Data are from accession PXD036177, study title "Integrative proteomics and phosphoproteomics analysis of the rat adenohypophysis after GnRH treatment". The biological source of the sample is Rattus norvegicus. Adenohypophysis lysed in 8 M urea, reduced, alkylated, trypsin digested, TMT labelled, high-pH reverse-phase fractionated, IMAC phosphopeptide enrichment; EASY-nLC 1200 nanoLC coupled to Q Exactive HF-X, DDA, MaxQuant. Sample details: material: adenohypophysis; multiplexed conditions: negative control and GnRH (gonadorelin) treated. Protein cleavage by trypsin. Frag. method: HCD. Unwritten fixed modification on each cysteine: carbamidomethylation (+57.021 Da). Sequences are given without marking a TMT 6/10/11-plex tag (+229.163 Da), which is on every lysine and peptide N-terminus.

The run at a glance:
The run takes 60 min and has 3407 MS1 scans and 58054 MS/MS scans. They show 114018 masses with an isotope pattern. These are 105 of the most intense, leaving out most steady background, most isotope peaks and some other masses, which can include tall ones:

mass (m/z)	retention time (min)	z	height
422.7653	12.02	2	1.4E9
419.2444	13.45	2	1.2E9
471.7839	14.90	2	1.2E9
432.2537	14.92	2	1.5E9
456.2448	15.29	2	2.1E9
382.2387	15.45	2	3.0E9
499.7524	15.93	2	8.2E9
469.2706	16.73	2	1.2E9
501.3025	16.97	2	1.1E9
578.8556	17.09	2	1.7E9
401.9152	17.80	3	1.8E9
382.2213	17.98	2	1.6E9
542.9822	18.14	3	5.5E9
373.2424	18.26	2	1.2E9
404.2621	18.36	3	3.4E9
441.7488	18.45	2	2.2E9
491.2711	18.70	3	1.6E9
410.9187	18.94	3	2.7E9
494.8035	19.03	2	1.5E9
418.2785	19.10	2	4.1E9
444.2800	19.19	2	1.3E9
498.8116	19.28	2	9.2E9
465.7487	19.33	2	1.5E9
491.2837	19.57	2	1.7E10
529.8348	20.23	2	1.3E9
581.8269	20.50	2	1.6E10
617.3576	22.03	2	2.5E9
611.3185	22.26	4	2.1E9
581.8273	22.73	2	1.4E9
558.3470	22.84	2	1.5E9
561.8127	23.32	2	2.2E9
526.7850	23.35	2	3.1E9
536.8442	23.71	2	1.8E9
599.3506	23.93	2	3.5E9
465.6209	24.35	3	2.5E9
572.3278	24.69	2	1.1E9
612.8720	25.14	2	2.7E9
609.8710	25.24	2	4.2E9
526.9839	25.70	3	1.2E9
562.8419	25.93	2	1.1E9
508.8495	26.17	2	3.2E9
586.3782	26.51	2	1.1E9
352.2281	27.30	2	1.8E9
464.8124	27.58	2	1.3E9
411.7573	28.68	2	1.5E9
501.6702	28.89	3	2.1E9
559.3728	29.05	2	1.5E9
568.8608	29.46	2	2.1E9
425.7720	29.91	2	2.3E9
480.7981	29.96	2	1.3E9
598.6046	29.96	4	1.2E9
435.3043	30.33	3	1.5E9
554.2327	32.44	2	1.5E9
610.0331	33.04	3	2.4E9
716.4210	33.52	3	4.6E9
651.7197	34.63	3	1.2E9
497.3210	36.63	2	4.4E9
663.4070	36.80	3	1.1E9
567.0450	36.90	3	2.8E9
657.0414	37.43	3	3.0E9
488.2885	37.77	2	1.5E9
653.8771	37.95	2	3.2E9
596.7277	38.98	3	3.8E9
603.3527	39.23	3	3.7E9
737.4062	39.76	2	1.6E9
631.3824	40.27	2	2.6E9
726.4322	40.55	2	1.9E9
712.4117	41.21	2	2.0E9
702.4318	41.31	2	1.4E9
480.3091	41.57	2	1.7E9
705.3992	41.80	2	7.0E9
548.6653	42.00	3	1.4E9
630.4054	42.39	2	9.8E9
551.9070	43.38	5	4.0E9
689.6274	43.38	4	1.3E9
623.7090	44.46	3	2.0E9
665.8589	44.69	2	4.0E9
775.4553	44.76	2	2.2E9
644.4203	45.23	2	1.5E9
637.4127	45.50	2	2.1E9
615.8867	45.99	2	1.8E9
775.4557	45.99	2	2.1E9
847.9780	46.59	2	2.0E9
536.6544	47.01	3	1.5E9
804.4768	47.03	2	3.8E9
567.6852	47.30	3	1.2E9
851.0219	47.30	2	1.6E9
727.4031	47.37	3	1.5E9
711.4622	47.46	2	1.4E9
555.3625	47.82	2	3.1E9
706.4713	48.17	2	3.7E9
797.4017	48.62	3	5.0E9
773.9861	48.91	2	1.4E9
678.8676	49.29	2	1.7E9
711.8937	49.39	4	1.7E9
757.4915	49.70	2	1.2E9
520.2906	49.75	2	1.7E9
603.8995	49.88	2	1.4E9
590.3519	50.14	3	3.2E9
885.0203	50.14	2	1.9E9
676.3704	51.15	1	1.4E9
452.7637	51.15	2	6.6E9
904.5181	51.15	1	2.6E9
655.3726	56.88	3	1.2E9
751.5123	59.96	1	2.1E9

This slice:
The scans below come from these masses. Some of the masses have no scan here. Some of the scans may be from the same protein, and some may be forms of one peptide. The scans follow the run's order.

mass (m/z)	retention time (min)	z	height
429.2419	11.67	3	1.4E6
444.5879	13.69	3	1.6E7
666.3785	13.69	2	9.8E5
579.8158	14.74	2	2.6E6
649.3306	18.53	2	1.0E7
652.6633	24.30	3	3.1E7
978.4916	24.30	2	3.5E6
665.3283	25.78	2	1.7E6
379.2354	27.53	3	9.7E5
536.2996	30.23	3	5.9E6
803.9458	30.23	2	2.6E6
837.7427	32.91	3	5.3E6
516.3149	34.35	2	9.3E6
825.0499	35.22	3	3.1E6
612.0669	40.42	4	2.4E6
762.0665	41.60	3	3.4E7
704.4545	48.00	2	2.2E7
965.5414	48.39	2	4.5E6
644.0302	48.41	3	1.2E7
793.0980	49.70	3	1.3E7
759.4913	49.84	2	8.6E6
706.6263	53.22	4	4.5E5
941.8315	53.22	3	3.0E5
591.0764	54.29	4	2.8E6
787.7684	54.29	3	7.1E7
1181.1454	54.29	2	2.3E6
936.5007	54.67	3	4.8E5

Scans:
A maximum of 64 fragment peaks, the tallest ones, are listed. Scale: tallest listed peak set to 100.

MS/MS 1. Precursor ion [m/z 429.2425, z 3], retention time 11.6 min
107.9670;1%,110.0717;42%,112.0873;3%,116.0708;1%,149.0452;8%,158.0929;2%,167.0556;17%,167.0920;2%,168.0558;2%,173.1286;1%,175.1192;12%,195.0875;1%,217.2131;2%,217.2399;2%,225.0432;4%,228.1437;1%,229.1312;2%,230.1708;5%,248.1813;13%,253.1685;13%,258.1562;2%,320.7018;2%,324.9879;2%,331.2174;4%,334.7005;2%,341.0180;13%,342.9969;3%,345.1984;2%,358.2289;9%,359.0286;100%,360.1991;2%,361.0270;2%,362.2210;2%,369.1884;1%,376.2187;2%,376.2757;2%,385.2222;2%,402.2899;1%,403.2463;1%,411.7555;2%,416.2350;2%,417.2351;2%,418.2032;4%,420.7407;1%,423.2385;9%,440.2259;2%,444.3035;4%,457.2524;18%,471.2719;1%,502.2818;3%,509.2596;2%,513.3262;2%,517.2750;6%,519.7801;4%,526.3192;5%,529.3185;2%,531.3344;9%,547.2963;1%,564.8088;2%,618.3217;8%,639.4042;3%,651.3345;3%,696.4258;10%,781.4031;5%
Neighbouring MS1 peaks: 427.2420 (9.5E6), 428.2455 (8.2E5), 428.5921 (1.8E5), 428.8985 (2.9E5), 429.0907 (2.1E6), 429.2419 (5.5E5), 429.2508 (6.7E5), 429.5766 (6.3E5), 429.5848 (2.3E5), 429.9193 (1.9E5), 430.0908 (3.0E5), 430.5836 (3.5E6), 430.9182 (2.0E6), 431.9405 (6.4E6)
Proposed sequence: TLSHTVQDR
Confidence in the match: 99%
Protein: Sidekick cell adhesion molecule 2 (Sdk2, A0A0G2K999)
Assigned peaks: 175.12 -> y1 | 418.20 -> y3 | 517.28 -> y4 | 618.32 -> y5 | 331.22 -> b1 | 444.30 -> b2 | 531.33 -> b3 | 334.70 -> b4^2+ | 385.22 -> b5^2+ | 158.09 -> y1-NH3 | 369.19 -> y6-H2O^2+ | 513.33 -> b3-H2O | 376.22 -> b5-H2O^2+ | 547.30 -> b8-H2O^2+ | 423.24 -> precursor-H2O^3+ | 110.07 -> imm. H | 112.09 -> imm. R-NH3 | 230.17 -> tag ion

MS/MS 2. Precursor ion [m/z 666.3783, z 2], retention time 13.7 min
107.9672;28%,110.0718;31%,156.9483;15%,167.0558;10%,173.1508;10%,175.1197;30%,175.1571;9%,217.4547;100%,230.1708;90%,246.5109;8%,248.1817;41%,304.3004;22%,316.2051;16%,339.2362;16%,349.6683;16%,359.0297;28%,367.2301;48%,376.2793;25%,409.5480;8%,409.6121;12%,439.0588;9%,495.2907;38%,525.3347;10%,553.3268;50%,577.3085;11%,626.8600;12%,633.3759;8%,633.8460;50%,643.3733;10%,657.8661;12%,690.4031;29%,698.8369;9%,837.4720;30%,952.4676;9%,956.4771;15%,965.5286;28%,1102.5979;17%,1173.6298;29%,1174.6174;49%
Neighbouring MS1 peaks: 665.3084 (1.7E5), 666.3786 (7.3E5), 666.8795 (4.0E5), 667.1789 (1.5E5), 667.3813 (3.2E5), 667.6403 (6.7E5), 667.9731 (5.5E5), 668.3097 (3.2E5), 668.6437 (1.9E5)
Proposed sequence: HQFGQEK
Confidence in the match: 98%
Protein: a variant or close relative of SR-related and CTD-associated factor 8 (Scaf8, Q63623)
Assigned peaks: 376.28 -> y1 | 633.38 -> y3 | 690.40 -> y4 | 837.47 -> y5 | 965.53 -> y6 | 367.23 -> b1 | 495.29 -> b2 | 956.48 -> b6 | 339.24 -> a1 | 657.87 -> precursor-NH3^2+ | 110.07 -> imm. H | 230.17 -> tag ion

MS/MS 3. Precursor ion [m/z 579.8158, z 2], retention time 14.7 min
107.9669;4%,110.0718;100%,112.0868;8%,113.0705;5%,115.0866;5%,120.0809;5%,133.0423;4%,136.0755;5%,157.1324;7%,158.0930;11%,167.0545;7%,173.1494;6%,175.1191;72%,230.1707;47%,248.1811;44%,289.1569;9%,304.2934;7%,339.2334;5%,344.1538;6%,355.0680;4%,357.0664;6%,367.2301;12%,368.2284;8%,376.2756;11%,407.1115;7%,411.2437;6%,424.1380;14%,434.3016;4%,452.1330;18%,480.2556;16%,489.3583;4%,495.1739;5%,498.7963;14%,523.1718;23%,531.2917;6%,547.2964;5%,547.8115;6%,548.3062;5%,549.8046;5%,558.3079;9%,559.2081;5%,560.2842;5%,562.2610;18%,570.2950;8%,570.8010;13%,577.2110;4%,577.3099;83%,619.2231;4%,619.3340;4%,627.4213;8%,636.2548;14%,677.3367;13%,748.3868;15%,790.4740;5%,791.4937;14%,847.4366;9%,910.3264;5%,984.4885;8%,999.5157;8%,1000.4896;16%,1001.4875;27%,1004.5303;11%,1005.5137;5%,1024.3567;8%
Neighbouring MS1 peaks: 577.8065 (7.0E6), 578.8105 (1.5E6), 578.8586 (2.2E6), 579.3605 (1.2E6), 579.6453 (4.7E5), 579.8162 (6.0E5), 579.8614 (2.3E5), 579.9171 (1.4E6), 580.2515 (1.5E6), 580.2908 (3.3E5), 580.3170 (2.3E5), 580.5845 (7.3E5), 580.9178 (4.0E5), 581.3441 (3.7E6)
Proposed sequence: GFGQEVHR
Confidence in the match: 35%
Could also be: none of these (65%)
Protein: SR-related and CTD-associated factor 8 (Scaf8, Q63623), if the peptide is right
Assigned peaks: 175.12 -> y1 | 411.24 -> y3 | 619.33 -> b4 | 748.39 -> b5 | 847.44 -> b6 | 984.49 -> b7 | 158.09 -> y1-NH3 | 570.80 -> precursor-H2O^2+ | 110.07 -> imm. H | 112.09 -> imm. R-NH3 | 120.08 -> imm. F | 230.17 -> tag ion

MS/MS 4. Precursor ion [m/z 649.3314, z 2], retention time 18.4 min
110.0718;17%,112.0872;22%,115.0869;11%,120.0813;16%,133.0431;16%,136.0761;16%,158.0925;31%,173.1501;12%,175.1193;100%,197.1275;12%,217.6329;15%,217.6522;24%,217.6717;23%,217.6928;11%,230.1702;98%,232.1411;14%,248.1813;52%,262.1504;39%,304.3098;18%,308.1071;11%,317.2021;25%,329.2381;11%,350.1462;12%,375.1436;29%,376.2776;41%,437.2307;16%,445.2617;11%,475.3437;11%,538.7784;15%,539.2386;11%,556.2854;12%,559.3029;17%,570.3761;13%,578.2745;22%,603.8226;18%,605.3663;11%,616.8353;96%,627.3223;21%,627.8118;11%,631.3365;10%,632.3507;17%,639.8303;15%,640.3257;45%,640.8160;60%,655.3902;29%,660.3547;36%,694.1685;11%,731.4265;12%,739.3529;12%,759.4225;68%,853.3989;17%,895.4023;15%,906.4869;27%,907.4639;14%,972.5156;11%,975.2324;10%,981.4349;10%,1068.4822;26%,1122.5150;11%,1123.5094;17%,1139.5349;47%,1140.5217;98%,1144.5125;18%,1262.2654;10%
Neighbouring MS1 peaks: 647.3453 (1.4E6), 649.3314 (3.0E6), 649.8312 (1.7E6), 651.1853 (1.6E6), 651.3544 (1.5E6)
Proposed sequence: SQNTVFCGR
Confidence in the match: 99%
Protein: THO complex subunit 1 (Thoc1, A0ABK0LAE4)
Assigned peaks: 175.12 -> y1 | 232.14 -> y2 | 539.24 -> y4 | 739.35 -> y6 | 853.40 -> y7 | 317.20 -> b1 | 445.26 -> b2 | 559.30 -> b3 | 660.35 -> b4 | 759.42 -> b5 | 906.49 -> b6 | 158.09 -> y1-NH3 | 375.14 -> y3-NH3 | 731.43 -> a5 | 640.33 -> precursor-H2O^2+ | 640.82 -> precursor-NH3^2+ | 112.09 -> imm. R-NH3 | 120.08 -> imm. F | 133.04 -> imm. C(cam) | 230.17 -> tag ion

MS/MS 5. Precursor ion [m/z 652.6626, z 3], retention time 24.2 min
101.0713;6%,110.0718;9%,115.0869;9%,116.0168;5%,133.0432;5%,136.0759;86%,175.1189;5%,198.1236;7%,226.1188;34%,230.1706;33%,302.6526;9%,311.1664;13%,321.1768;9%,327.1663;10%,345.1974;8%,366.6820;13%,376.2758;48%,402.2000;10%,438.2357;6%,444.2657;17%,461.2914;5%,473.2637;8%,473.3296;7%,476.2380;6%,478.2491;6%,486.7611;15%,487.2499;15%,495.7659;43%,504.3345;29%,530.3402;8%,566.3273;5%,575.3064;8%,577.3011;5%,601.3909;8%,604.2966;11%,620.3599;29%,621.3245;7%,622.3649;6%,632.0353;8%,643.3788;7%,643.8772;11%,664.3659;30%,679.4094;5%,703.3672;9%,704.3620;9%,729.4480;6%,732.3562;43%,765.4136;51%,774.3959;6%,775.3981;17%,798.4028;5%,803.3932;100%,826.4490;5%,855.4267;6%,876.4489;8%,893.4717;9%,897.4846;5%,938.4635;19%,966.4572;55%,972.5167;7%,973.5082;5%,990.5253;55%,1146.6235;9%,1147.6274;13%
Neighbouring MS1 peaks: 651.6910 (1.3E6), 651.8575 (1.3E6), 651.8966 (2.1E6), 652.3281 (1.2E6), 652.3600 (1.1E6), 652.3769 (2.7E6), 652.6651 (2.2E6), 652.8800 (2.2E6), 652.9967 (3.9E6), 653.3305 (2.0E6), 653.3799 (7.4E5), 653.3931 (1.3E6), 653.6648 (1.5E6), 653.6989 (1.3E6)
Proposed sequence: VDCQAYPQTCQK
Confidence in the match: 99%
Protein: DnaJ homolog subfamily C member 10 (Dnajc10, Q498R3)
Assigned peaks: 376.28 -> y1 | 504.33 -> y2 | 664.37 -> y3 | 765.41 -> y4 | 893.47 -> y5 | 990.53 -> y6 | 495.77 -> y6^2+ | 577.30 -> y7^2+ | 444.27 -> b2 | 604.30 -> b3 | 732.36 -> b4 | 803.39 -> b5 | 966.46 -> b6 | 876.45 -> y5-NH3 | 438.24 -> y5-H2O^2+ | 972.52 -> y6-H2O | 486.76 -> y6-H2O^2+ | 487.25 -> y6-NH3^2+ | 704.36 -> a4 | 775.40 -> a5 | 938.46 -> a6 | 198.12 -> internal PQ-CO | 226.12 -> internal PQ | 327.17 -> internal PQT | 101.07 -> imm. Q | 133.04 -> imm. C(cam) | 136.08 -> imm. Y | 230.17 -> tag ion

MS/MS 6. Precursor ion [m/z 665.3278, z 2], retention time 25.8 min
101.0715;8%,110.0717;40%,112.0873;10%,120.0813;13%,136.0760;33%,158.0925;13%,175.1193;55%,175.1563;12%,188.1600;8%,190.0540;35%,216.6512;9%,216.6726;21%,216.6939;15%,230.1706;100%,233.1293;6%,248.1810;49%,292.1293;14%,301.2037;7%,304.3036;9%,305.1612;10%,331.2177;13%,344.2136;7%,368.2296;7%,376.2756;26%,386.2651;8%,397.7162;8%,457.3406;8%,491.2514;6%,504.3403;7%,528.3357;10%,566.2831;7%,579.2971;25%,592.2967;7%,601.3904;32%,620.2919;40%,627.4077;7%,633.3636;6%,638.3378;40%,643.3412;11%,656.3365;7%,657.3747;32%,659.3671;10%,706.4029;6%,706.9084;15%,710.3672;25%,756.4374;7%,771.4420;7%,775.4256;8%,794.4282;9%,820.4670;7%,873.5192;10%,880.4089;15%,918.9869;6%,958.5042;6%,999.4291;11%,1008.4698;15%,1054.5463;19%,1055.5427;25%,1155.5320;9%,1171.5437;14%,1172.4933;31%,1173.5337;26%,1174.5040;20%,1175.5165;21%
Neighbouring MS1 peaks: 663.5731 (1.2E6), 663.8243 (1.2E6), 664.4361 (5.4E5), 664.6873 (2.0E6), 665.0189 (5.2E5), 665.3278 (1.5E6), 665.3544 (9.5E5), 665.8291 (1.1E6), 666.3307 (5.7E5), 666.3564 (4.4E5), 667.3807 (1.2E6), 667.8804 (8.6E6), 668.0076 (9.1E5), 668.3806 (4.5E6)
Proposed sequence: TCEPYQFR
Confidence in the match: 99%
Protein: Prolow-density lipoprotein receptor-related protein 1 (Lrp1, G3V928)
Assigned peaks: 175.12 -> y1 | 710.37 -> y5 | 999.43 -> y7 | 331.22 -> b1 | 491.25 -> b2 | 620.29 -> b3 | 880.41 -> b5 | 1008.47 -> b6 | 1155.53 -> b7 | 158.09 -> y1-NH3 | 305.16 -> y2-NH3 | 592.30 -> a3 | 101.07 -> imm. Q | 112.09 -> imm. R-NH3 | 120.08 -> imm. F | 136.08 -> imm. Y | 230.17 -> tag ion

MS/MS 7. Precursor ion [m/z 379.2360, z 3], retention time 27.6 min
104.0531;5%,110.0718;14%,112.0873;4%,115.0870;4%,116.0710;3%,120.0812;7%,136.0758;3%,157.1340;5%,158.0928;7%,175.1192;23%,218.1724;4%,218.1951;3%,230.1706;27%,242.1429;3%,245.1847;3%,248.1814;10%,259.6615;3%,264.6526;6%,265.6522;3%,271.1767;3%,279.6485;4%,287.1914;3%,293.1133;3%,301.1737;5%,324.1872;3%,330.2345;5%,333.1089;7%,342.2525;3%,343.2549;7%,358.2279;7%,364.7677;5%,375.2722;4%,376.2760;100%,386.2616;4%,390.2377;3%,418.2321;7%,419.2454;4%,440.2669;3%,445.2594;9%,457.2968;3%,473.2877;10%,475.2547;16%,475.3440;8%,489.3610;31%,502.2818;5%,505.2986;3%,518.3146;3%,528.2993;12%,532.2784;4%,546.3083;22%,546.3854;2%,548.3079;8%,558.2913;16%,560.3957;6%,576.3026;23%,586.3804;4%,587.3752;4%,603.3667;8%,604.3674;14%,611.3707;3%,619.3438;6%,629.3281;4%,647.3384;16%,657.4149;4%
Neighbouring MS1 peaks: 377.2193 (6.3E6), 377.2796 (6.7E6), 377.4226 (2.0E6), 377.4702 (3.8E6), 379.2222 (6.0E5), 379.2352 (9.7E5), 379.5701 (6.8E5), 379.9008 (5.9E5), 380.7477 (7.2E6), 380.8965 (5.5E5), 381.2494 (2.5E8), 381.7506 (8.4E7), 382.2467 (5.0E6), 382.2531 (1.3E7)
Proposed sequence: GMGTALK
Confidence in the match: 98%
Protein: Prohibitin-2 (Phb2, Q5XIH7)
Assigned peaks: 376.28 -> y1 | 489.36 -> y2 | 245.18 -> y2^2+ | 560.40 -> y3 | 287.19 -> b1 | 418.23 -> b2 | 475.25 -> b3 | 576.30 -> b4 | 647.34 -> b5 | 558.29 -> b4-H2O | 629.33 -> b5-H2O | 390.24 -> a2 | 548.31 -> a4 | 619.34 -> a5 | 104.05 -> imm. M | 230.17 -> tag ion

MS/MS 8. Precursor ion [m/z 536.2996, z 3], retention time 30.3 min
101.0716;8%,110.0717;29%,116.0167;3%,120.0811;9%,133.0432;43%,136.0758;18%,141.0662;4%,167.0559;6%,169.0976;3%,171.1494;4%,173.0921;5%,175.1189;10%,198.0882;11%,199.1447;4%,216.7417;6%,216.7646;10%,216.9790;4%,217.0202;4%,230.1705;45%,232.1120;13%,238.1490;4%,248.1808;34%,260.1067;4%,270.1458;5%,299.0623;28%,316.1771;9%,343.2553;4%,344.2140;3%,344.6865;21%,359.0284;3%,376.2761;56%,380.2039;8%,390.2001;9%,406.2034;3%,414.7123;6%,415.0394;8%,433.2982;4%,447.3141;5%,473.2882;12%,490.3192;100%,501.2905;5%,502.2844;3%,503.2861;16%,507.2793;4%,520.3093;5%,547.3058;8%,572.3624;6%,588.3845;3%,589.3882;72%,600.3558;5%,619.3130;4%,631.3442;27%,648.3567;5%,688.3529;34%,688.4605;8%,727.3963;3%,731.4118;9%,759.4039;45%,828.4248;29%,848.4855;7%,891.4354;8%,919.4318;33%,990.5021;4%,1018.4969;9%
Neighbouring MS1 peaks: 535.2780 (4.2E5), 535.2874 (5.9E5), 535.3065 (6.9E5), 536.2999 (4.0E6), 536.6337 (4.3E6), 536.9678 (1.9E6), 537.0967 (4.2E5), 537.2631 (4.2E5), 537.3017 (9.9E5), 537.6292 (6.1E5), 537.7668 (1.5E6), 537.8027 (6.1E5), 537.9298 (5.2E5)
Proposed sequence: CLQGACVVNK
Confidence in the match: 99%
Protein: Prolow-density lipoprotein receptor-related protein 1 (Lrp1, G3V928)
Assigned peaks: 376.28 -> y1 | 490.32 -> y2 | 589.39 -> y3 | 688.46 -> y4 | 848.49 -> y5 | 390.20 -> b1 | 503.29 -> b2 | 631.34 -> b3 | 759.40 -> b5 | 919.43 -> b6 | 1018.50 -> b7 | 473.29 -> y2-NH3 | 572.36 -> y3-NH3 | 731.41 -> a5 | 891.44 -> a6 | 990.50 -> a7 | 171.15 -> internal VV-CO | 199.14 -> internal VV | 232.11 -> internal CV-CO | 260.11 -> internal CV | 101.07 -> imm. Q | 133.04 -> imm. C(cam) | 230.17 -> tag ion

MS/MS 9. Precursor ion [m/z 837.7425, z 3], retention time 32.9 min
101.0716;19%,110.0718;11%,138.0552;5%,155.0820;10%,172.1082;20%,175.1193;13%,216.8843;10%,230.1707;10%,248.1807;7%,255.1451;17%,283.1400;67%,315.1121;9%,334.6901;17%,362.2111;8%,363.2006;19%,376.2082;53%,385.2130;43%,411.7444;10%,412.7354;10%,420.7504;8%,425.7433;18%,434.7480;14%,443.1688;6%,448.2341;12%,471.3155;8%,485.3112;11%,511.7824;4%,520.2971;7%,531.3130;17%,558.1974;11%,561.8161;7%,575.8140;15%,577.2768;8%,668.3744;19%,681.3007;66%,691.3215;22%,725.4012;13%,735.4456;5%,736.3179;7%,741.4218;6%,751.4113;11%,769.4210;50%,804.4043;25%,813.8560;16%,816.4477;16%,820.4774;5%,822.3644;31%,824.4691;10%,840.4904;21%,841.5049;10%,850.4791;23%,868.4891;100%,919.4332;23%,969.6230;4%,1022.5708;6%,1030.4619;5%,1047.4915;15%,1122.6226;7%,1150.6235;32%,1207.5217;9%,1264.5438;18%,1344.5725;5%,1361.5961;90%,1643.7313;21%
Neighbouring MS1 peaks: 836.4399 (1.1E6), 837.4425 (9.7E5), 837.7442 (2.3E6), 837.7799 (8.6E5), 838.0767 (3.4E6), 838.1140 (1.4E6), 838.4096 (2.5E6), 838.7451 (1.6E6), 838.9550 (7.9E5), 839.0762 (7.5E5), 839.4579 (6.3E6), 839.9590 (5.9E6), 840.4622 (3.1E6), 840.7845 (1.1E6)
Proposed sequence: PGFHTVPGQPGCQDINECLR
Confidence in the match: 99%
Protein: Prolow-density lipoprotein receptor-related protein 1 (Lrp1, G3V928)
Assigned peaks: 175.12 -> y1 | 448.23 -> y3 | 577.28 -> y4 | 691.32 -> y5 | 804.40 -> y6 | 919.43 -> y7 | 1047.49 -> y8 | 1207.52 -> y9 | 1264.54 -> y10 | 1361.60 -> y11 | 681.30 -> y11^2+ | 1643.73 -> y14 | 822.36 -> y14^2+ | 531.31 -> b3 | 668.37 -> b4 | 334.69 -> b4^2+ | 769.42 -> b5 | 385.21 -> b5^2+ | 868.49 -> b6 | 434.75 -> b6^2+ | 1022.57 -> b8 | 511.78 -> b8^2+ | 1150.62 -> b9 | 575.81 -> b9^2+ | 1030.46 -> y8-NH3 | 1344.57 -> y11-NH3 | 813.86 -> y14-NH3^2+ | 751.41 -> b5-H2O | 376.21 -> b5-H2O^2+ | 850.48 -> b6-H2O | 425.74 -> b6-H2O^2+ | 741.42 -> a5 | 840.49 -> a6 | 1122.62 -> a9 | 155.08 -> internal PG | 283.14 -> internal PGQ | 315.11 -> internal PGC | 443.17 -> internal QPGC | 558.20 -> internal PGCQD | 101.07 -> imm. Q | 110.07 -> imm. H | 230.17 -> tag ion

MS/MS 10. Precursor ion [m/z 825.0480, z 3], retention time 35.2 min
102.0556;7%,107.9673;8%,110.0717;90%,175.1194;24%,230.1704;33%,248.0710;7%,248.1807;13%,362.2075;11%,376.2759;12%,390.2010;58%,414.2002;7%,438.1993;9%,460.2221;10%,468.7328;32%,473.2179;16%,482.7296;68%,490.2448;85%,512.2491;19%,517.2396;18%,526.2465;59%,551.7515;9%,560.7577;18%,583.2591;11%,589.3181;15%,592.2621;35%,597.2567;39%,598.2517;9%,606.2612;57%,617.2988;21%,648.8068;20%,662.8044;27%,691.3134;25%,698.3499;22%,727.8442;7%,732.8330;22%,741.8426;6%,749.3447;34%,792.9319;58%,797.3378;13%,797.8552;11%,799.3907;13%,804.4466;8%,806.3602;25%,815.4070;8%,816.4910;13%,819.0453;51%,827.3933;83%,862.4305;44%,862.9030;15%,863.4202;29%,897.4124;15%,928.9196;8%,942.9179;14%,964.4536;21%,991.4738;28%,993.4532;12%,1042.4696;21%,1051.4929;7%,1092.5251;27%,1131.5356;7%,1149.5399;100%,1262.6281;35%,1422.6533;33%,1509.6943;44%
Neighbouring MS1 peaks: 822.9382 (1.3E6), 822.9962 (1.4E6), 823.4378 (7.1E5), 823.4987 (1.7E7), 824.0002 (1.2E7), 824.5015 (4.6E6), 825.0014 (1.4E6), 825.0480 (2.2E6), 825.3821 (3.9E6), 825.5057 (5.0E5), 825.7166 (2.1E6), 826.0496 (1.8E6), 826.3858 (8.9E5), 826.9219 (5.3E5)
Proposed sequence: CPPNEHSCLGTELCVPMSR
Confidence in the match: 99%
Protein: Prolow-density lipoprotein receptor-related protein 1 (Lrp1, G3V928)
Assigned peaks: 175.12 -> y1 | 490.24 -> y4 | 589.32 -> y5 | 749.34 -> y6 | 862.43 -> y7 | 991.47 -> y8 | 1092.53 -> y9 | 1149.54 -> y10 | 1262.63 -> y11 | 1422.65 -> y12 | 1509.69 -> y13 | 1042.47 -> y18^2+ | 390.20 -> b1 | 698.35 -> b4 | 827.39 -> b5 | 964.45 -> b6 | 482.73 -> b6^2+ | 1051.49 -> b7 | 526.25 -> b7^2+ | 606.26 -> b8^2+ | 662.80 -> b9^2+ | 691.31 -> b10^2+ | 741.84 -> b11^2+ | 806.36 -> b12^2+ | 862.90 -> b13^2+ | 942.92 -> b14^2+ | 473.22 -> y4-NH3 | 1131.54 -> y10-H2O | 517.24 -> b7-H2O^2+ | 597.26 -> b8-H2O^2+ | 732.83 -> b11-H2O^2+ | 362.21 -> a1 | 819.05 -> precursor-H2O^3+ | 248.07 -> internal SC | 438.20 -> internal PPNE | 102.06 -> imm. E | 110.07 -> imm. H | 230.17 -> tag ion

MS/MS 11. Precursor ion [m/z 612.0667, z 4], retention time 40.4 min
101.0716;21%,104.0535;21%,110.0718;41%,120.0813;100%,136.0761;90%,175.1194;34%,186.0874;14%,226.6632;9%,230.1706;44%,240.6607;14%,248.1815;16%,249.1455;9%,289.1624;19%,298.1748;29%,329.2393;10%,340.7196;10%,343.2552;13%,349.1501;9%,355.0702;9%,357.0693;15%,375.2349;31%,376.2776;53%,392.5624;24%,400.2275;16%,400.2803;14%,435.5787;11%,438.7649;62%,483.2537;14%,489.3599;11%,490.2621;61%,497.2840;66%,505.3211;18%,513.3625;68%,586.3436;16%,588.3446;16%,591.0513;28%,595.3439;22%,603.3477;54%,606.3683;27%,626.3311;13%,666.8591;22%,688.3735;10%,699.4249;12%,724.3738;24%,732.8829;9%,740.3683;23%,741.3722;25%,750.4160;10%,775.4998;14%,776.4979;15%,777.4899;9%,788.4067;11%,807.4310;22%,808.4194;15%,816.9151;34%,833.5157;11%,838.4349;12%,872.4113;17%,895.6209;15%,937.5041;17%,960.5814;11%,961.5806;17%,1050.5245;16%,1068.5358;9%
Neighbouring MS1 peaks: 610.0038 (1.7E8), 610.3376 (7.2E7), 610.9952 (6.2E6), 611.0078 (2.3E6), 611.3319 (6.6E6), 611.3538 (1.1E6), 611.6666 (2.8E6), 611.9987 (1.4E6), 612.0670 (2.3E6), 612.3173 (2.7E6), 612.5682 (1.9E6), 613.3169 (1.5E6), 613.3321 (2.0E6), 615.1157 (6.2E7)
Proposed sequence: unknown

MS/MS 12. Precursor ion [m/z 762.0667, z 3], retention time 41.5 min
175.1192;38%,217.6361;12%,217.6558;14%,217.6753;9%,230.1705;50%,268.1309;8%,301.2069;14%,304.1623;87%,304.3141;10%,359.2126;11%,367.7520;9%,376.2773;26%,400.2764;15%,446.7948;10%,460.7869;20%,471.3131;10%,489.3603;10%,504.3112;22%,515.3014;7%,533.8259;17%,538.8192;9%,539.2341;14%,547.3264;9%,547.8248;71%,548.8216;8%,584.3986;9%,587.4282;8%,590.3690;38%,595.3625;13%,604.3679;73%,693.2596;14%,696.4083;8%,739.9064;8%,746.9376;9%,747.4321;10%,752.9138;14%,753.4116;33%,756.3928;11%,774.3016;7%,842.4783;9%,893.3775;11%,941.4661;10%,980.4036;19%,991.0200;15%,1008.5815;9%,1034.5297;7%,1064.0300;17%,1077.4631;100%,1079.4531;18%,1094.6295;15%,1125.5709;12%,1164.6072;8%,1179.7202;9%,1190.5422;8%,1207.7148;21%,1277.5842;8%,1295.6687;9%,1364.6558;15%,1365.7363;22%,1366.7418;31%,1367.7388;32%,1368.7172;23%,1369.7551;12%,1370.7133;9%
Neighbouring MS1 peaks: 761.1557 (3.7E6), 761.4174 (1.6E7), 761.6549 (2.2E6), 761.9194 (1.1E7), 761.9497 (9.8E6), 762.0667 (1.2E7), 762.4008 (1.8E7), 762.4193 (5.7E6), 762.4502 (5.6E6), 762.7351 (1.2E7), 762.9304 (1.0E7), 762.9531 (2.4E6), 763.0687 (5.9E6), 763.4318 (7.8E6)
Proposed sequence: KFWSSLPSTVCNDER
Confidence in the match: 99%
Protein: Glypican 4 (Gpc4, Q642B0)
Assigned peaks: 175.12 -> y1 | 304.16 -> y2 | 693.26 -> y5 | 893.38 -> y7 | 980.40 -> y8 | 1077.46 -> y9 | 539.23 -> y9^2+ | 1190.54 -> y10 | 1277.58 -> y11 | 587.43 -> b1 | 367.75 -> b2^2+ | 460.79 -> b3^2+ | 504.31 -> b4^2+ | 1094.63 -> b5 | 547.82 -> b5^2+ | 1207.71 -> b6 | 604.37 -> b6^2+ | 696.41 -> b8^2+ | 746.94 -> b9^2+ | 991.02 -> b13^2+ | 538.82 -> b5-H2O^2+ | 595.36 -> b6-H2O^2+ | 756.39 -> precursor-NH3^3+ | 230.17 -> tag ion
Likely interfering peptide: AVAIEEFCK/2 at m/z 762.93, with 376.28 -> y1 | 400.28 -> b2 | 471.31 -> b3 | 584.40 -> b4 | 842.48 -> b6 | 941.47 -> y5

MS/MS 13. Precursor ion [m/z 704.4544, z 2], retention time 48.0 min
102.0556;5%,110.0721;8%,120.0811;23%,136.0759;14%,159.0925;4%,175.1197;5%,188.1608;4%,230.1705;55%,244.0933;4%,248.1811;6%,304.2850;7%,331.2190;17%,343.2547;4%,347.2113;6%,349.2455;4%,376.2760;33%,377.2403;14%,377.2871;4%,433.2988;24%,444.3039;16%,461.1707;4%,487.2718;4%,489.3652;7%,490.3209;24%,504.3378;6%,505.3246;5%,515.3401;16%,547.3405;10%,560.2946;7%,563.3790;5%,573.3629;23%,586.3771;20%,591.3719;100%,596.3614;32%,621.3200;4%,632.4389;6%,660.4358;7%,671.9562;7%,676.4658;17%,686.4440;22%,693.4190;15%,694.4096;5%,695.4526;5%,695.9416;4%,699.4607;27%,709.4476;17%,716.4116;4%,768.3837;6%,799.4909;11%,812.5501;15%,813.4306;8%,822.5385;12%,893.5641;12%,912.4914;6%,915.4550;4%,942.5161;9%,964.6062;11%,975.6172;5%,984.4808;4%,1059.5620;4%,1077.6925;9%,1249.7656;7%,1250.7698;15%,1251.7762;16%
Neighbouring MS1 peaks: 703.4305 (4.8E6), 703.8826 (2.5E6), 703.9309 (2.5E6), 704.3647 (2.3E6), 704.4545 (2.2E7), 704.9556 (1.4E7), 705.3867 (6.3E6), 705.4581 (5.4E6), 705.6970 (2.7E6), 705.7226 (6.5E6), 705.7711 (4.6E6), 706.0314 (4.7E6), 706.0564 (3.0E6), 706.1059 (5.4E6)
Proposed sequence: TIAALIYGK
Confidence in the match: 99%
Protein: DnaJ homolog subfamily C member 10 (Dnajc10, Q498R3)
Assigned peaks: 376.28 -> y1 | 433.30 -> y2 | 596.36 -> y3 | 709.45 -> y4 | 822.54 -> y5 | 893.56 -> y6 | 964.61 -> y7 | 1077.69 -> y8 | 331.22 -> b1 | 444.30 -> b2 | 515.34 -> b3 | 586.38 -> b4 | 699.46 -> b5 | 812.55 -> b6 | 975.62 -> b7 | 695.45 -> precursor-H2O^2+ | 695.94 -> precursor-NH3^2+ | 136.08 -> imm. Y | 230.17 -> tag ion

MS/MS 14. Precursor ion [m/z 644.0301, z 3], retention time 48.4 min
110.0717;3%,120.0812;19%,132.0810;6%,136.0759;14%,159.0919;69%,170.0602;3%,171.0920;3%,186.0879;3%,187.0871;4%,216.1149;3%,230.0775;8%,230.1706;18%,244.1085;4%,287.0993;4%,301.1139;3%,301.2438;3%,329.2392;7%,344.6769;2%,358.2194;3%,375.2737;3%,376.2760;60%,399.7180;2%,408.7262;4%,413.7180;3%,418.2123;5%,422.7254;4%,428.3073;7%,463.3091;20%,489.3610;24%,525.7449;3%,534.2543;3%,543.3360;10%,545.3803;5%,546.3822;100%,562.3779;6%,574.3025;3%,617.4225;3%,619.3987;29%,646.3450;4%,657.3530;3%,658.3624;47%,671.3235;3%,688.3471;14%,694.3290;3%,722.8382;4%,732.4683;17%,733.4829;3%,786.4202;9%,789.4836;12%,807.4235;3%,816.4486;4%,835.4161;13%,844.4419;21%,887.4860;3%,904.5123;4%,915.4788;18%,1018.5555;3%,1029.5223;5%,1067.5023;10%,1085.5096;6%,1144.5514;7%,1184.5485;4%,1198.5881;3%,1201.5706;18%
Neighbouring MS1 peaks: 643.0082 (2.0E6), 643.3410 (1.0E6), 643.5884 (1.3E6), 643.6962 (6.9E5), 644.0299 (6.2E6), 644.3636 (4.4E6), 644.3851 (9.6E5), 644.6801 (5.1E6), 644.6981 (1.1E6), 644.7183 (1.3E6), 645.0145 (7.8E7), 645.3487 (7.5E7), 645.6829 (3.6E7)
Proposed sequence: TDQNFYSLLGVSK
Confidence in the match: 99%
Protein: DnaJ homolog subfamily C member 10 (Dnajc10, Q498R3)
Assigned peaks: 376.28 -> y1 | 463.31 -> y2 | 562.38 -> y3 | 619.40 -> y4 | 574.30 -> b3 | 688.35 -> b4 | 835.42 -> b5 | 1085.51 -> b7 | 1198.59 -> b8 | 671.32 -> b4-NH3 | 1067.50 -> b7-H2O | 807.42 -> a5 | 120.08 -> imm. F | 136.08 -> imm. Y | 230.17 -> tag ion

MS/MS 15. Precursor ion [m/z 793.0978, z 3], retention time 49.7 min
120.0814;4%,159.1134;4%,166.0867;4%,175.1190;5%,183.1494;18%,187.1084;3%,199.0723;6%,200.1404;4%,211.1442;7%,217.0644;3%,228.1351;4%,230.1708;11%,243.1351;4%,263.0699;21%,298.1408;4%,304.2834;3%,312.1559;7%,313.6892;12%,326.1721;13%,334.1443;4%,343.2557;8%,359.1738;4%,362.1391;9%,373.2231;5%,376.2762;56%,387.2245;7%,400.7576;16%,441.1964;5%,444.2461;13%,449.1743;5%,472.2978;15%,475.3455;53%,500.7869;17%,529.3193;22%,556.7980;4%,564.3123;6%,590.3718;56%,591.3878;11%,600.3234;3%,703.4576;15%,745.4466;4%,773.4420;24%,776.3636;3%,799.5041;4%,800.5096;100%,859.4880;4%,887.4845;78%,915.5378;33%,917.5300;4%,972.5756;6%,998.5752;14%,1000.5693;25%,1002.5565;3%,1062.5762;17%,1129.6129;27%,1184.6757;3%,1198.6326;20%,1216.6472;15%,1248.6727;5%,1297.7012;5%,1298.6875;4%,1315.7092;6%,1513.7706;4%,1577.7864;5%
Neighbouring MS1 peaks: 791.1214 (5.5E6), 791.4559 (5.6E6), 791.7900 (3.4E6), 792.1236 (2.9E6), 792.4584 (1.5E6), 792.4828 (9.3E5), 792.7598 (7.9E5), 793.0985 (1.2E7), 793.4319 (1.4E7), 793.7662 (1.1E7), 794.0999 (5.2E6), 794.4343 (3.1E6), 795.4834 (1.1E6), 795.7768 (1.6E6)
Proposed sequence: LEGPFNIESVM(ox)DPIDVK
Confidence in the match: 99%
Protein: Glypican 4 (Gpc4, Q642B0)
Assigned peaks: 376.28 -> y1 | 475.35 -> y2 | 590.37 -> y3 | 703.46 -> y4 | 800.51 -> y5 | 400.76 -> y5^2+ | 915.54 -> y6 | 1062.58 -> y7 | 1248.67 -> y9 | 343.26 -> b1 | 472.30 -> b2 | 529.32 -> b3 | 773.44 -> b5 | 887.48 -> b6 | 1000.57 -> b7 | 1129.61 -> b8 | 1216.65 -> b9 | 1315.71 -> b10 | 1577.79 -> b12 | 998.58 -> y7-CH4SO | 1184.68 -> y9-CH4SO | 1198.63 -> b9-H2O | 1297.70 -> b10-H2O | 1298.69 -> b10-NH3 | 1513.77 -> b12-CH4SO | 745.45 -> a5 | 859.49 -> a6 | 972.58 -> a7 | 159.11 -> internal SV-CO | 183.15 -> internal PI-CO | 187.11 -> internal SV | 200.14 -> internal NI-CO | 211.14 -> internal PI | 228.14 -> internal NI | 243.14 -> internal IE | 263.07 -> internal M(ox)D | 326.17 -> internal DPI | 334.14 -> internal SVM(ox) | 359.17 -> internal PFN | 362.14 -> internal VM(ox)D | 441.20 -> internal DPID | 449.17 -> internal SVM(ox)D | 120.08 -> imm. F | 230.17 -> tag ion

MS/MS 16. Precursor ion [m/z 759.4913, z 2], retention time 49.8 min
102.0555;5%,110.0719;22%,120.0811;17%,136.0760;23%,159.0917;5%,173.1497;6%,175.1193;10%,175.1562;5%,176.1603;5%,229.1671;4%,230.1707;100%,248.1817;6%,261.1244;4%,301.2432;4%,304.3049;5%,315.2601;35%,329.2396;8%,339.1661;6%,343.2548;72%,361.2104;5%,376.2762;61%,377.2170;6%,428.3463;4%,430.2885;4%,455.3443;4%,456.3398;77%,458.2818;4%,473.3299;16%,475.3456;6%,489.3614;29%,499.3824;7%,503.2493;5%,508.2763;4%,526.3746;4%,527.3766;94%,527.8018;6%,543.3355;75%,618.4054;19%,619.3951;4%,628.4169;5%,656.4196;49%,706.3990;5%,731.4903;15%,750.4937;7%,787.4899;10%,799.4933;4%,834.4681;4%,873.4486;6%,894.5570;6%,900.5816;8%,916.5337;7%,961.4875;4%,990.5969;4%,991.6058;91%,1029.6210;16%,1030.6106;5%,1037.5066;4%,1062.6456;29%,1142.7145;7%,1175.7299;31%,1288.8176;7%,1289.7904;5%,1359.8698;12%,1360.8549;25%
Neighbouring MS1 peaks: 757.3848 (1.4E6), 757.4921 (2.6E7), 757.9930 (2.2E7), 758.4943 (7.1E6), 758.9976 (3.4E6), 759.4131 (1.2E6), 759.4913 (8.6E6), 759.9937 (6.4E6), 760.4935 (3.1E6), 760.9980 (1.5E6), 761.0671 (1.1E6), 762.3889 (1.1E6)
Proposed sequence: ILAPYLEIK
Confidence in the match: 99%
Protein: THO complex subunit 1 (Thoc1, A0ABK0LAE4)
Assigned peaks: 376.28 -> y1 | 489.36 -> y2 | 618.41 -> y3 | 731.49 -> y4 | 894.56 -> y5 | 991.61 -> y6 | 1062.65 -> y7 | 1175.73 -> y8 | 343.25 -> b1 | 456.34 -> b2 | 527.38 -> b3 | 787.49 -> b5 | 900.58 -> b6 | 1029.62 -> b7 | 1142.71 -> b8 | 315.26 -> a1 | 428.35 -> a2 | 499.38 -> a3 | 750.49 -> precursor-H2O^2+ | 261.12 -> internal PY | 503.25 -> internal PYLE | 102.06 -> imm. E | 136.08 -> imm. Y | 230.17 -> tag ion
Likely interfering peptide: ELFSPLHALNFGIGGDTTR/3 at m/z 758.74, with 175.12 -> y1 | 377.22 -> y3 | 706.40 -> b4 | 916.53 -> b6 | 1037.51 -> y10

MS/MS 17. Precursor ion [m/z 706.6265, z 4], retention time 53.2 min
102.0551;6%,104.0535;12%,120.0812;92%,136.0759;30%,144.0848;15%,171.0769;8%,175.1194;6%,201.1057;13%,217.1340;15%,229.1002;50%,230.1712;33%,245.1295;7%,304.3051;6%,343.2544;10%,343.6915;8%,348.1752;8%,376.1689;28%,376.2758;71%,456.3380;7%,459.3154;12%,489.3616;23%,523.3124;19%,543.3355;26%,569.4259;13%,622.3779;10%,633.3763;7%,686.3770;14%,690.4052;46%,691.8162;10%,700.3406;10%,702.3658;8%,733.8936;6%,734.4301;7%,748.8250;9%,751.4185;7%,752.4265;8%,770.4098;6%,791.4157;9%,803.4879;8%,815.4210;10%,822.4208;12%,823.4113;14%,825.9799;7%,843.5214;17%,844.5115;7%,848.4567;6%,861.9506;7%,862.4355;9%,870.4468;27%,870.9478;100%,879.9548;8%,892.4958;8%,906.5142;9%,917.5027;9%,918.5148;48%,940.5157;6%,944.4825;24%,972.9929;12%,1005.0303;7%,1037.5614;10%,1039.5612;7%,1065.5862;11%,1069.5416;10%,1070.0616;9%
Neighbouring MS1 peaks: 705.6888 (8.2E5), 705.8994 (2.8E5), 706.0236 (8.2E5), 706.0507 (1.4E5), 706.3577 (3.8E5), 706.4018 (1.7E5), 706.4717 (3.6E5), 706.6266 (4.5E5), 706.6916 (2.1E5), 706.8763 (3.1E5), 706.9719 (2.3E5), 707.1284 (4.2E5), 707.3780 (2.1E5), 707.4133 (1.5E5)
Proposed sequence: LAEFIDFLDKNDEEYM(ox)K
Confidence in the match: 99%
Protein: GDP-fucose protein O-fucosyltransferase 4 (Fut11, Q68FV3)
Assigned peaks: 376.28 -> y1 | 523.31 -> y2 | 686.38 -> y3 | 343.69 -> y3^2+ | 815.42 -> y4 | 823.41 -> y9^2+ | 879.95 -> y10^2+ | 343.25 -> b1 | 543.34 -> b3 | 690.41 -> b4 | 803.49 -> b5 | 918.51 -> b6 | 1065.59 -> b7 | 825.98 -> b10^2+ | 940.52 -> b12^2+ | 1005.03 -> b13^2+ | 459.32 -> y2-CH4SO | 622.38 -> y3-CH4SO | 751.42 -> y4-CH4SO | 791.42 -> y9-CH4SO^2+ | 870.95 -> y10-H2O^2+ | 944.48 -> y11-H2O^2+ | 702.37 -> precursor-NH3^4+ | 102.06 -> imm. E | 104.05 -> imm. M | 120.08 -> imm. F | 136.08 -> imm. Y | 230.17 -> tag ion

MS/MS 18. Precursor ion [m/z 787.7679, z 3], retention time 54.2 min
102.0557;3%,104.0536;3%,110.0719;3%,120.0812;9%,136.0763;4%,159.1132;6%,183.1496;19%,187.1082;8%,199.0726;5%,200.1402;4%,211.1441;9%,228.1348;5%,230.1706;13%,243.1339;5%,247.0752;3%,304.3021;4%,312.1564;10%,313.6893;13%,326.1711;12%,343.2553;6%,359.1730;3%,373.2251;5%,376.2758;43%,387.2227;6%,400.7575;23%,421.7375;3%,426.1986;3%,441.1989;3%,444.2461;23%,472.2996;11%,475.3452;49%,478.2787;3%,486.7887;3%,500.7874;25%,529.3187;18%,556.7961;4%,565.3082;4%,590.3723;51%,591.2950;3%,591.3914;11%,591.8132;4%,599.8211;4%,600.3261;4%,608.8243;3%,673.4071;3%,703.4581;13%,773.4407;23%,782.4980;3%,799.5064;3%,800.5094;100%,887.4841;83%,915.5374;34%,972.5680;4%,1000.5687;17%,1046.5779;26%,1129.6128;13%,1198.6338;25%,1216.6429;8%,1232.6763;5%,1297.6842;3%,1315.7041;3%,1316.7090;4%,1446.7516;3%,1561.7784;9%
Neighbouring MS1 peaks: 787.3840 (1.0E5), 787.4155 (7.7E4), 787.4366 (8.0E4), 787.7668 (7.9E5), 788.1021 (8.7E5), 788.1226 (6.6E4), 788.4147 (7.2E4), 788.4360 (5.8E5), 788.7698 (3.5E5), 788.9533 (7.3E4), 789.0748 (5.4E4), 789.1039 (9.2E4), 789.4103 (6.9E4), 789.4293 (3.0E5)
Relative to scan 15, the neutral mass is about 15.99 Da lighter. Recurring here: that scan's b10, y1, y2, y3, y4, y5, y5^2+ and y6. Shifted by that mass: scan 15's b12 to 1561.78, y7 to 1046.58, y9 to 1232.68.
Proposed sequence: LEGPFNIESVMDPIDVK
Confidence in the match: 99%
Protein: Glypican 4 (Gpc4, Q642B0)
Assigned peaks: 376.28 -> y1 | 475.35 -> y2 | 590.37 -> y3 | 703.46 -> y4 | 800.51 -> y5 | 400.76 -> y5^2+ | 915.54 -> y6 | 1046.58 -> y7 | 1232.68 -> y9 | 343.26 -> b1 | 472.30 -> b2 | 529.32 -> b3 | 773.44 -> b5 | 887.48 -> b6 | 1000.57 -> b7 | 1129.61 -> b8 | 1216.64 -> b9 | 1315.70 -> b10 | 1446.75 -> b11 | 1561.78 -> b12 | 782.50 -> y5-H2O | 1198.63 -> b9-H2O | 972.57 -> a7 | 159.11 -> internal SV-CO | 183.15 -> internal PI-CO | 187.11 -> internal SV | 200.14 -> internal NI-CO | 211.14 -> internal PI | 228.13 -> internal NI | 243.13 -> internal IE | 247.08 -> internal MD | 326.17 -> internal DPI | 359.17 -> internal PFN | 441.20 -> internal DPID | 102.06 -> imm. E | 104.05 -> imm. M | 120.08 -> imm. F | 230.17 -> tag ion | 1316.71 -> b10 M+1

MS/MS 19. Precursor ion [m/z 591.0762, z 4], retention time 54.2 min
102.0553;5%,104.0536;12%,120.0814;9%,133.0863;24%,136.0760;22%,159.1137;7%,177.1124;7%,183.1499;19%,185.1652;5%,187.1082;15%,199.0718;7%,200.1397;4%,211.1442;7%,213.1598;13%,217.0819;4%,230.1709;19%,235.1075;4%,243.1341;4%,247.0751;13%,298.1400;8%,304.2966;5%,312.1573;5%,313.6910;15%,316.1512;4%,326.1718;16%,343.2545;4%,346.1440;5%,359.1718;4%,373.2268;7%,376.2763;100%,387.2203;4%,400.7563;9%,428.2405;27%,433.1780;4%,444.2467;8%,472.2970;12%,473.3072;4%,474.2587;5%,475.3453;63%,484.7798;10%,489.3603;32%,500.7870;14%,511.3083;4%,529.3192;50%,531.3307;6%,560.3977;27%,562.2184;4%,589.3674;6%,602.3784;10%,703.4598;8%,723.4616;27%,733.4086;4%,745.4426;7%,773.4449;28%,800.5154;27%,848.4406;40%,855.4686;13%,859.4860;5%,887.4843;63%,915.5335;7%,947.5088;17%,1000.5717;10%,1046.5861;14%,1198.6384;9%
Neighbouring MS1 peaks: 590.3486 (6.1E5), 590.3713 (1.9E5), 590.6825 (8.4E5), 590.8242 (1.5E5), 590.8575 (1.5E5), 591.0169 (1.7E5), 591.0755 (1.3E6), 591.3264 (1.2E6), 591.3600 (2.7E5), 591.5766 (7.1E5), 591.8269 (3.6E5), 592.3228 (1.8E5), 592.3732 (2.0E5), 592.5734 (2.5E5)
Same neutral mass as scan 18, at another charge and at about the same time. Recurring here: that scan's b7, y1, y2, y4, y5, y5^2+, y6 and y7.
Proposed sequence: LEGPFNIESVMDPIDVK
Confidence in the match: 99%
Protein: Glypican 4 (Gpc4, Q642B0)
Assigned peaks: 376.28 -> y1 | 475.35 -> y2 | 703.46 -> y4 | 800.52 -> y5 | 400.76 -> y5^2+ | 915.53 -> y6 | 1046.59 -> y7 | 343.25 -> b1 | 472.30 -> b2 | 529.32 -> b3 | 773.44 -> b5 | 887.48 -> b6 | 1000.57 -> b7 | 511.31 -> b3-H2O | 1198.64 -> b9-H2O | 745.44 -> a5 | 859.49 -> a6 | 159.11 -> internal SV-CO | 183.15 -> internal PI-CO | 187.11 -> internal SV | 199.07 -> internal ES-H2O | 211.14 -> internal PI | 217.08 -> internal ES | 243.13 -> internal IE | 247.08 -> internal MD | 298.14 -> internal ESV-H2O | 316.15 -> internal ESV | 326.17 -> internal DPI | 346.14 -> internal VMD | 359.17 -> internal PFN | 433.18 -> internal SVMD | 102.06 -> imm. E | 104.05 -> imm. M | 120.08 -> imm. F | 230.17 -> tag ion
Likely interfering peptide: TVTAMDVVYALK/3 at m/z 590.35, with 489.36 -> y2 | 560.40 -> y3 | 723.46 -> y4 | 733.41 -> b5 | 848.44 -> b6 | 947.51 -> b7

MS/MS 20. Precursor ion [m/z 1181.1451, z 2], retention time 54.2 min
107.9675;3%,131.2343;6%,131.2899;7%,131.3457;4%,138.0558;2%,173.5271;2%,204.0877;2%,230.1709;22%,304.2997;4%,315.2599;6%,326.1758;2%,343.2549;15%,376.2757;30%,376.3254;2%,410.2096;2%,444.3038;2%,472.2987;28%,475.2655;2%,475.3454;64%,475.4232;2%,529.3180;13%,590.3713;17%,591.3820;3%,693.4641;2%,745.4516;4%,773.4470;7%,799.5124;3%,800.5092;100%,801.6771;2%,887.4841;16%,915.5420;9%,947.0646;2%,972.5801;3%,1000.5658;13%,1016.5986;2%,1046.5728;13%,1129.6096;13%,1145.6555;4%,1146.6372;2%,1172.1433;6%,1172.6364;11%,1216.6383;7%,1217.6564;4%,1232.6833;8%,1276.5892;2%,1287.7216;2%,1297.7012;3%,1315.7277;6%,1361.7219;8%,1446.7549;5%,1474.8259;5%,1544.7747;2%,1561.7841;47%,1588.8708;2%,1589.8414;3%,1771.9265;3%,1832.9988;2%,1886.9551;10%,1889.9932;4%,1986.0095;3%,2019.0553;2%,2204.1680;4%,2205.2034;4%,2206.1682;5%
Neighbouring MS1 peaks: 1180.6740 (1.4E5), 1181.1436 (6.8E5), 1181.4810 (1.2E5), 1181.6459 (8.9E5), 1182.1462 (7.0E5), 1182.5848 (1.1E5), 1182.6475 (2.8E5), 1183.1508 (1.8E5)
The same neutral mass as scan 19, in a different charge state and at about the same time. The peaks in common include that scan's b5, b6, b7, y1, y2, y5, y6 and y7.
Proposed sequence: LEGPFNIESVMDPIDVK
Confidence in the match: 99%
Protein: Glypican 4 (Gpc4, Q642B0)
Assigned peaks: 376.28 -> y1 | 475.35 -> y2 | 590.37 -> y3 | 800.51 -> y5 | 915.54 -> y6 | 1046.57 -> y7 | 1145.66 -> y8 | 1232.68 -> y9 | 1361.72 -> y10 | 1474.83 -> y11 | 1588.87 -> y12 | 1833.00 -> y14 | 1889.99 -> y15 | 2019.06 -> y16 | 343.25 -> b1 | 472.30 -> b2 | 529.32 -> b3 | 773.45 -> b5 | 887.48 -> b6 | 1000.57 -> b7 | 1129.61 -> b8 | 1216.64 -> b9 | 1315.73 -> b10 | 1446.75 -> b11 | 1561.78 -> b12 | 1771.93 -> b14 | 1886.96 -> b15 | 1986.01 -> b16 | 1297.70 -> b10-H2O | 1544.77 -> b12-NH3 | 315.26 -> a1 | 444.30 -> a2 | 745.45 -> a5 | 972.58 -> a7 | 1287.72 -> a10 | 1172.14 -> precursor-H2O^2+ | 1172.64 -> precursor-NH3^2+ | 230.17 -> tag ion

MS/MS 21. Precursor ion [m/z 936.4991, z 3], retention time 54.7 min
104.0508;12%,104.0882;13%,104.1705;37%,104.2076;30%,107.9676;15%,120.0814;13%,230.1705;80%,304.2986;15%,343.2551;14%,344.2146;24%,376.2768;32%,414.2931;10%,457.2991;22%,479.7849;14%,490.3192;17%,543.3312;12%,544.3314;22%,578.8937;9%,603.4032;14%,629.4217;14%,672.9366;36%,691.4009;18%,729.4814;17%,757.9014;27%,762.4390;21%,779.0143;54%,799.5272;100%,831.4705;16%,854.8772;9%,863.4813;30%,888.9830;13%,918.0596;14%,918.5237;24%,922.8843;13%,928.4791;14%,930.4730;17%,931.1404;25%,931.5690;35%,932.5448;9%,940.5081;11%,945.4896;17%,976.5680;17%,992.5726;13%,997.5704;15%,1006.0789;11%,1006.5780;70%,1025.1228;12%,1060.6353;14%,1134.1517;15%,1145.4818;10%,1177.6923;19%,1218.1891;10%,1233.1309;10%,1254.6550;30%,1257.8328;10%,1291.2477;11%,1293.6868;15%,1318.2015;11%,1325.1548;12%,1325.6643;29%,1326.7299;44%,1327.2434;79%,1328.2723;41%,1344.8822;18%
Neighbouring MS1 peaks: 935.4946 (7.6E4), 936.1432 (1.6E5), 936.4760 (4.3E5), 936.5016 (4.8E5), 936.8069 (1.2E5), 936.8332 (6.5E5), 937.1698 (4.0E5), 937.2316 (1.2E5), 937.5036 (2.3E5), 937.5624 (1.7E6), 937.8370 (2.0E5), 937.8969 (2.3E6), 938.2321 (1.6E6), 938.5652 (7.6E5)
Compared with scan 17, this peptide measures about 16.00 Da lighter. Shared peaks include scan 17's b1, b3, b6, b12^2+ and y1.
Proposed sequence: LAEFIDFLDKNDEEYMK
Confidence in the match: 90%
Protein: GDP-fucose protein O-fucosyltransferase 4 (Fut11, Q68FV3)
Assigned peaks: 376.28 -> y1 | 928.48 -> y5 | 757.90 -> y8^2+ | 945.49 -> y11^2+ | 1233.13 -> y16^2+ | 343.26 -> b1 | 414.29 -> b2 | 543.33 -> b3 | 918.52 -> b6 | 1293.69 -> b9 | 940.51 -> b12^2+ | 104.05 -> imm. M | 120.08 -> imm. F | 230.17 -> tag ion

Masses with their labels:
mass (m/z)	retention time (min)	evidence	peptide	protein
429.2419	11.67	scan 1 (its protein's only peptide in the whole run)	TLSHTVQDR	Sdk2 (rests on one peptide)
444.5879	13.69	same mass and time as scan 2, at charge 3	HQFGQEK	a variant or close relative of Scaf8
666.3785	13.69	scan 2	HQFGQEK	a variant or close relative of Scaf8
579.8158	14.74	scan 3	GFGQEVHR (only a guess)	Scaf8, if the peptide is right
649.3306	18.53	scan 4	SQNTVFCGR	Thoc1
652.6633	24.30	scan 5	VDCQAYPQTCQK	Dnajc10
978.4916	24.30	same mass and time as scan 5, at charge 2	VDCQAYPQTCQK	Dnajc10
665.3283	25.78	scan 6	TCEPYQFR	Lrp1
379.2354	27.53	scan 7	GMGTALK	Phb2
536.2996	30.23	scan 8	CLQGACVVNK	Lrp1
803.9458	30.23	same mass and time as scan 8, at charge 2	CLQGACVVNK	Lrp1
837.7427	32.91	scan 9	PGFHTVPGQPGCQDINECLR	Lrp1
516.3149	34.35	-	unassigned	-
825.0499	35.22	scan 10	CPPNEHSCLGTELCVPMSR	Lrp1
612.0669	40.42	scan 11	unassigned	-
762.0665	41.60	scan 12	KFWSSLPSTVCNDER	Gpc4
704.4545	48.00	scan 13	TIAALIYGK	Dnajc10
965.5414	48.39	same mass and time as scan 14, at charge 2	TDQNFYSLLGVSK	Dnajc10
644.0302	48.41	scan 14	TDQNFYSLLGVSK	Dnajc10
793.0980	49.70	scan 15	LEGPFNIESVM(ox)DPIDVK	Gpc4
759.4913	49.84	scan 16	ILAPYLEIK	Thoc1
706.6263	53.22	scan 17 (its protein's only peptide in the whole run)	LAEFIDFLDKNDEEYM(ox)K	Fut11 (rests on one peptide)
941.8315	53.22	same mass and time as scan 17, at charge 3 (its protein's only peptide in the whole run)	LAEFIDFLDKNDEEYM(ox)K	Fut11 (rests on one peptide)
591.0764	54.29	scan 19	LEGPFNIESVMDPIDVK	Gpc4
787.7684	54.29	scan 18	LEGPFNIESVMDPIDVK	Gpc4
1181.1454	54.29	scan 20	LEGPFNIESVMDPIDVK	Gpc4
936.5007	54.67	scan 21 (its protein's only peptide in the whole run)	LAEFIDFLDKNDEEYMK	Fut11 (rests on one peptide)

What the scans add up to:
- Scans 4 and 16: 2 peptides of THO complex subunit 1 (Thoc1, A0ABK0LAE4). These scans cover residues 168-176 and 605-613 of its 675 residues.
- Scans 5, 13 and 14: 3 peptides of DnaJ homolog subfamily C member 10 (Dnajc10, Q498R3). These scans cover residues 32-44, 726-737 and 770-778 of its 793 residues.
- Scans 6, 8, 9 and 10: 4 peptides of Prolow-density lipoprotein receptor-related protein 1 (Lrp1, G3V928). These scans cover residues 73-91, 3536-3543, 3812-3831 and 4348-4357 of its 4545 residues.
- Scans 12, 15, 18, 19 and 20: 2 peptides of Glypican 4 (Gpc4, Q642B0). These scans cover residues 302-318 and 398-412 of its 557 residues.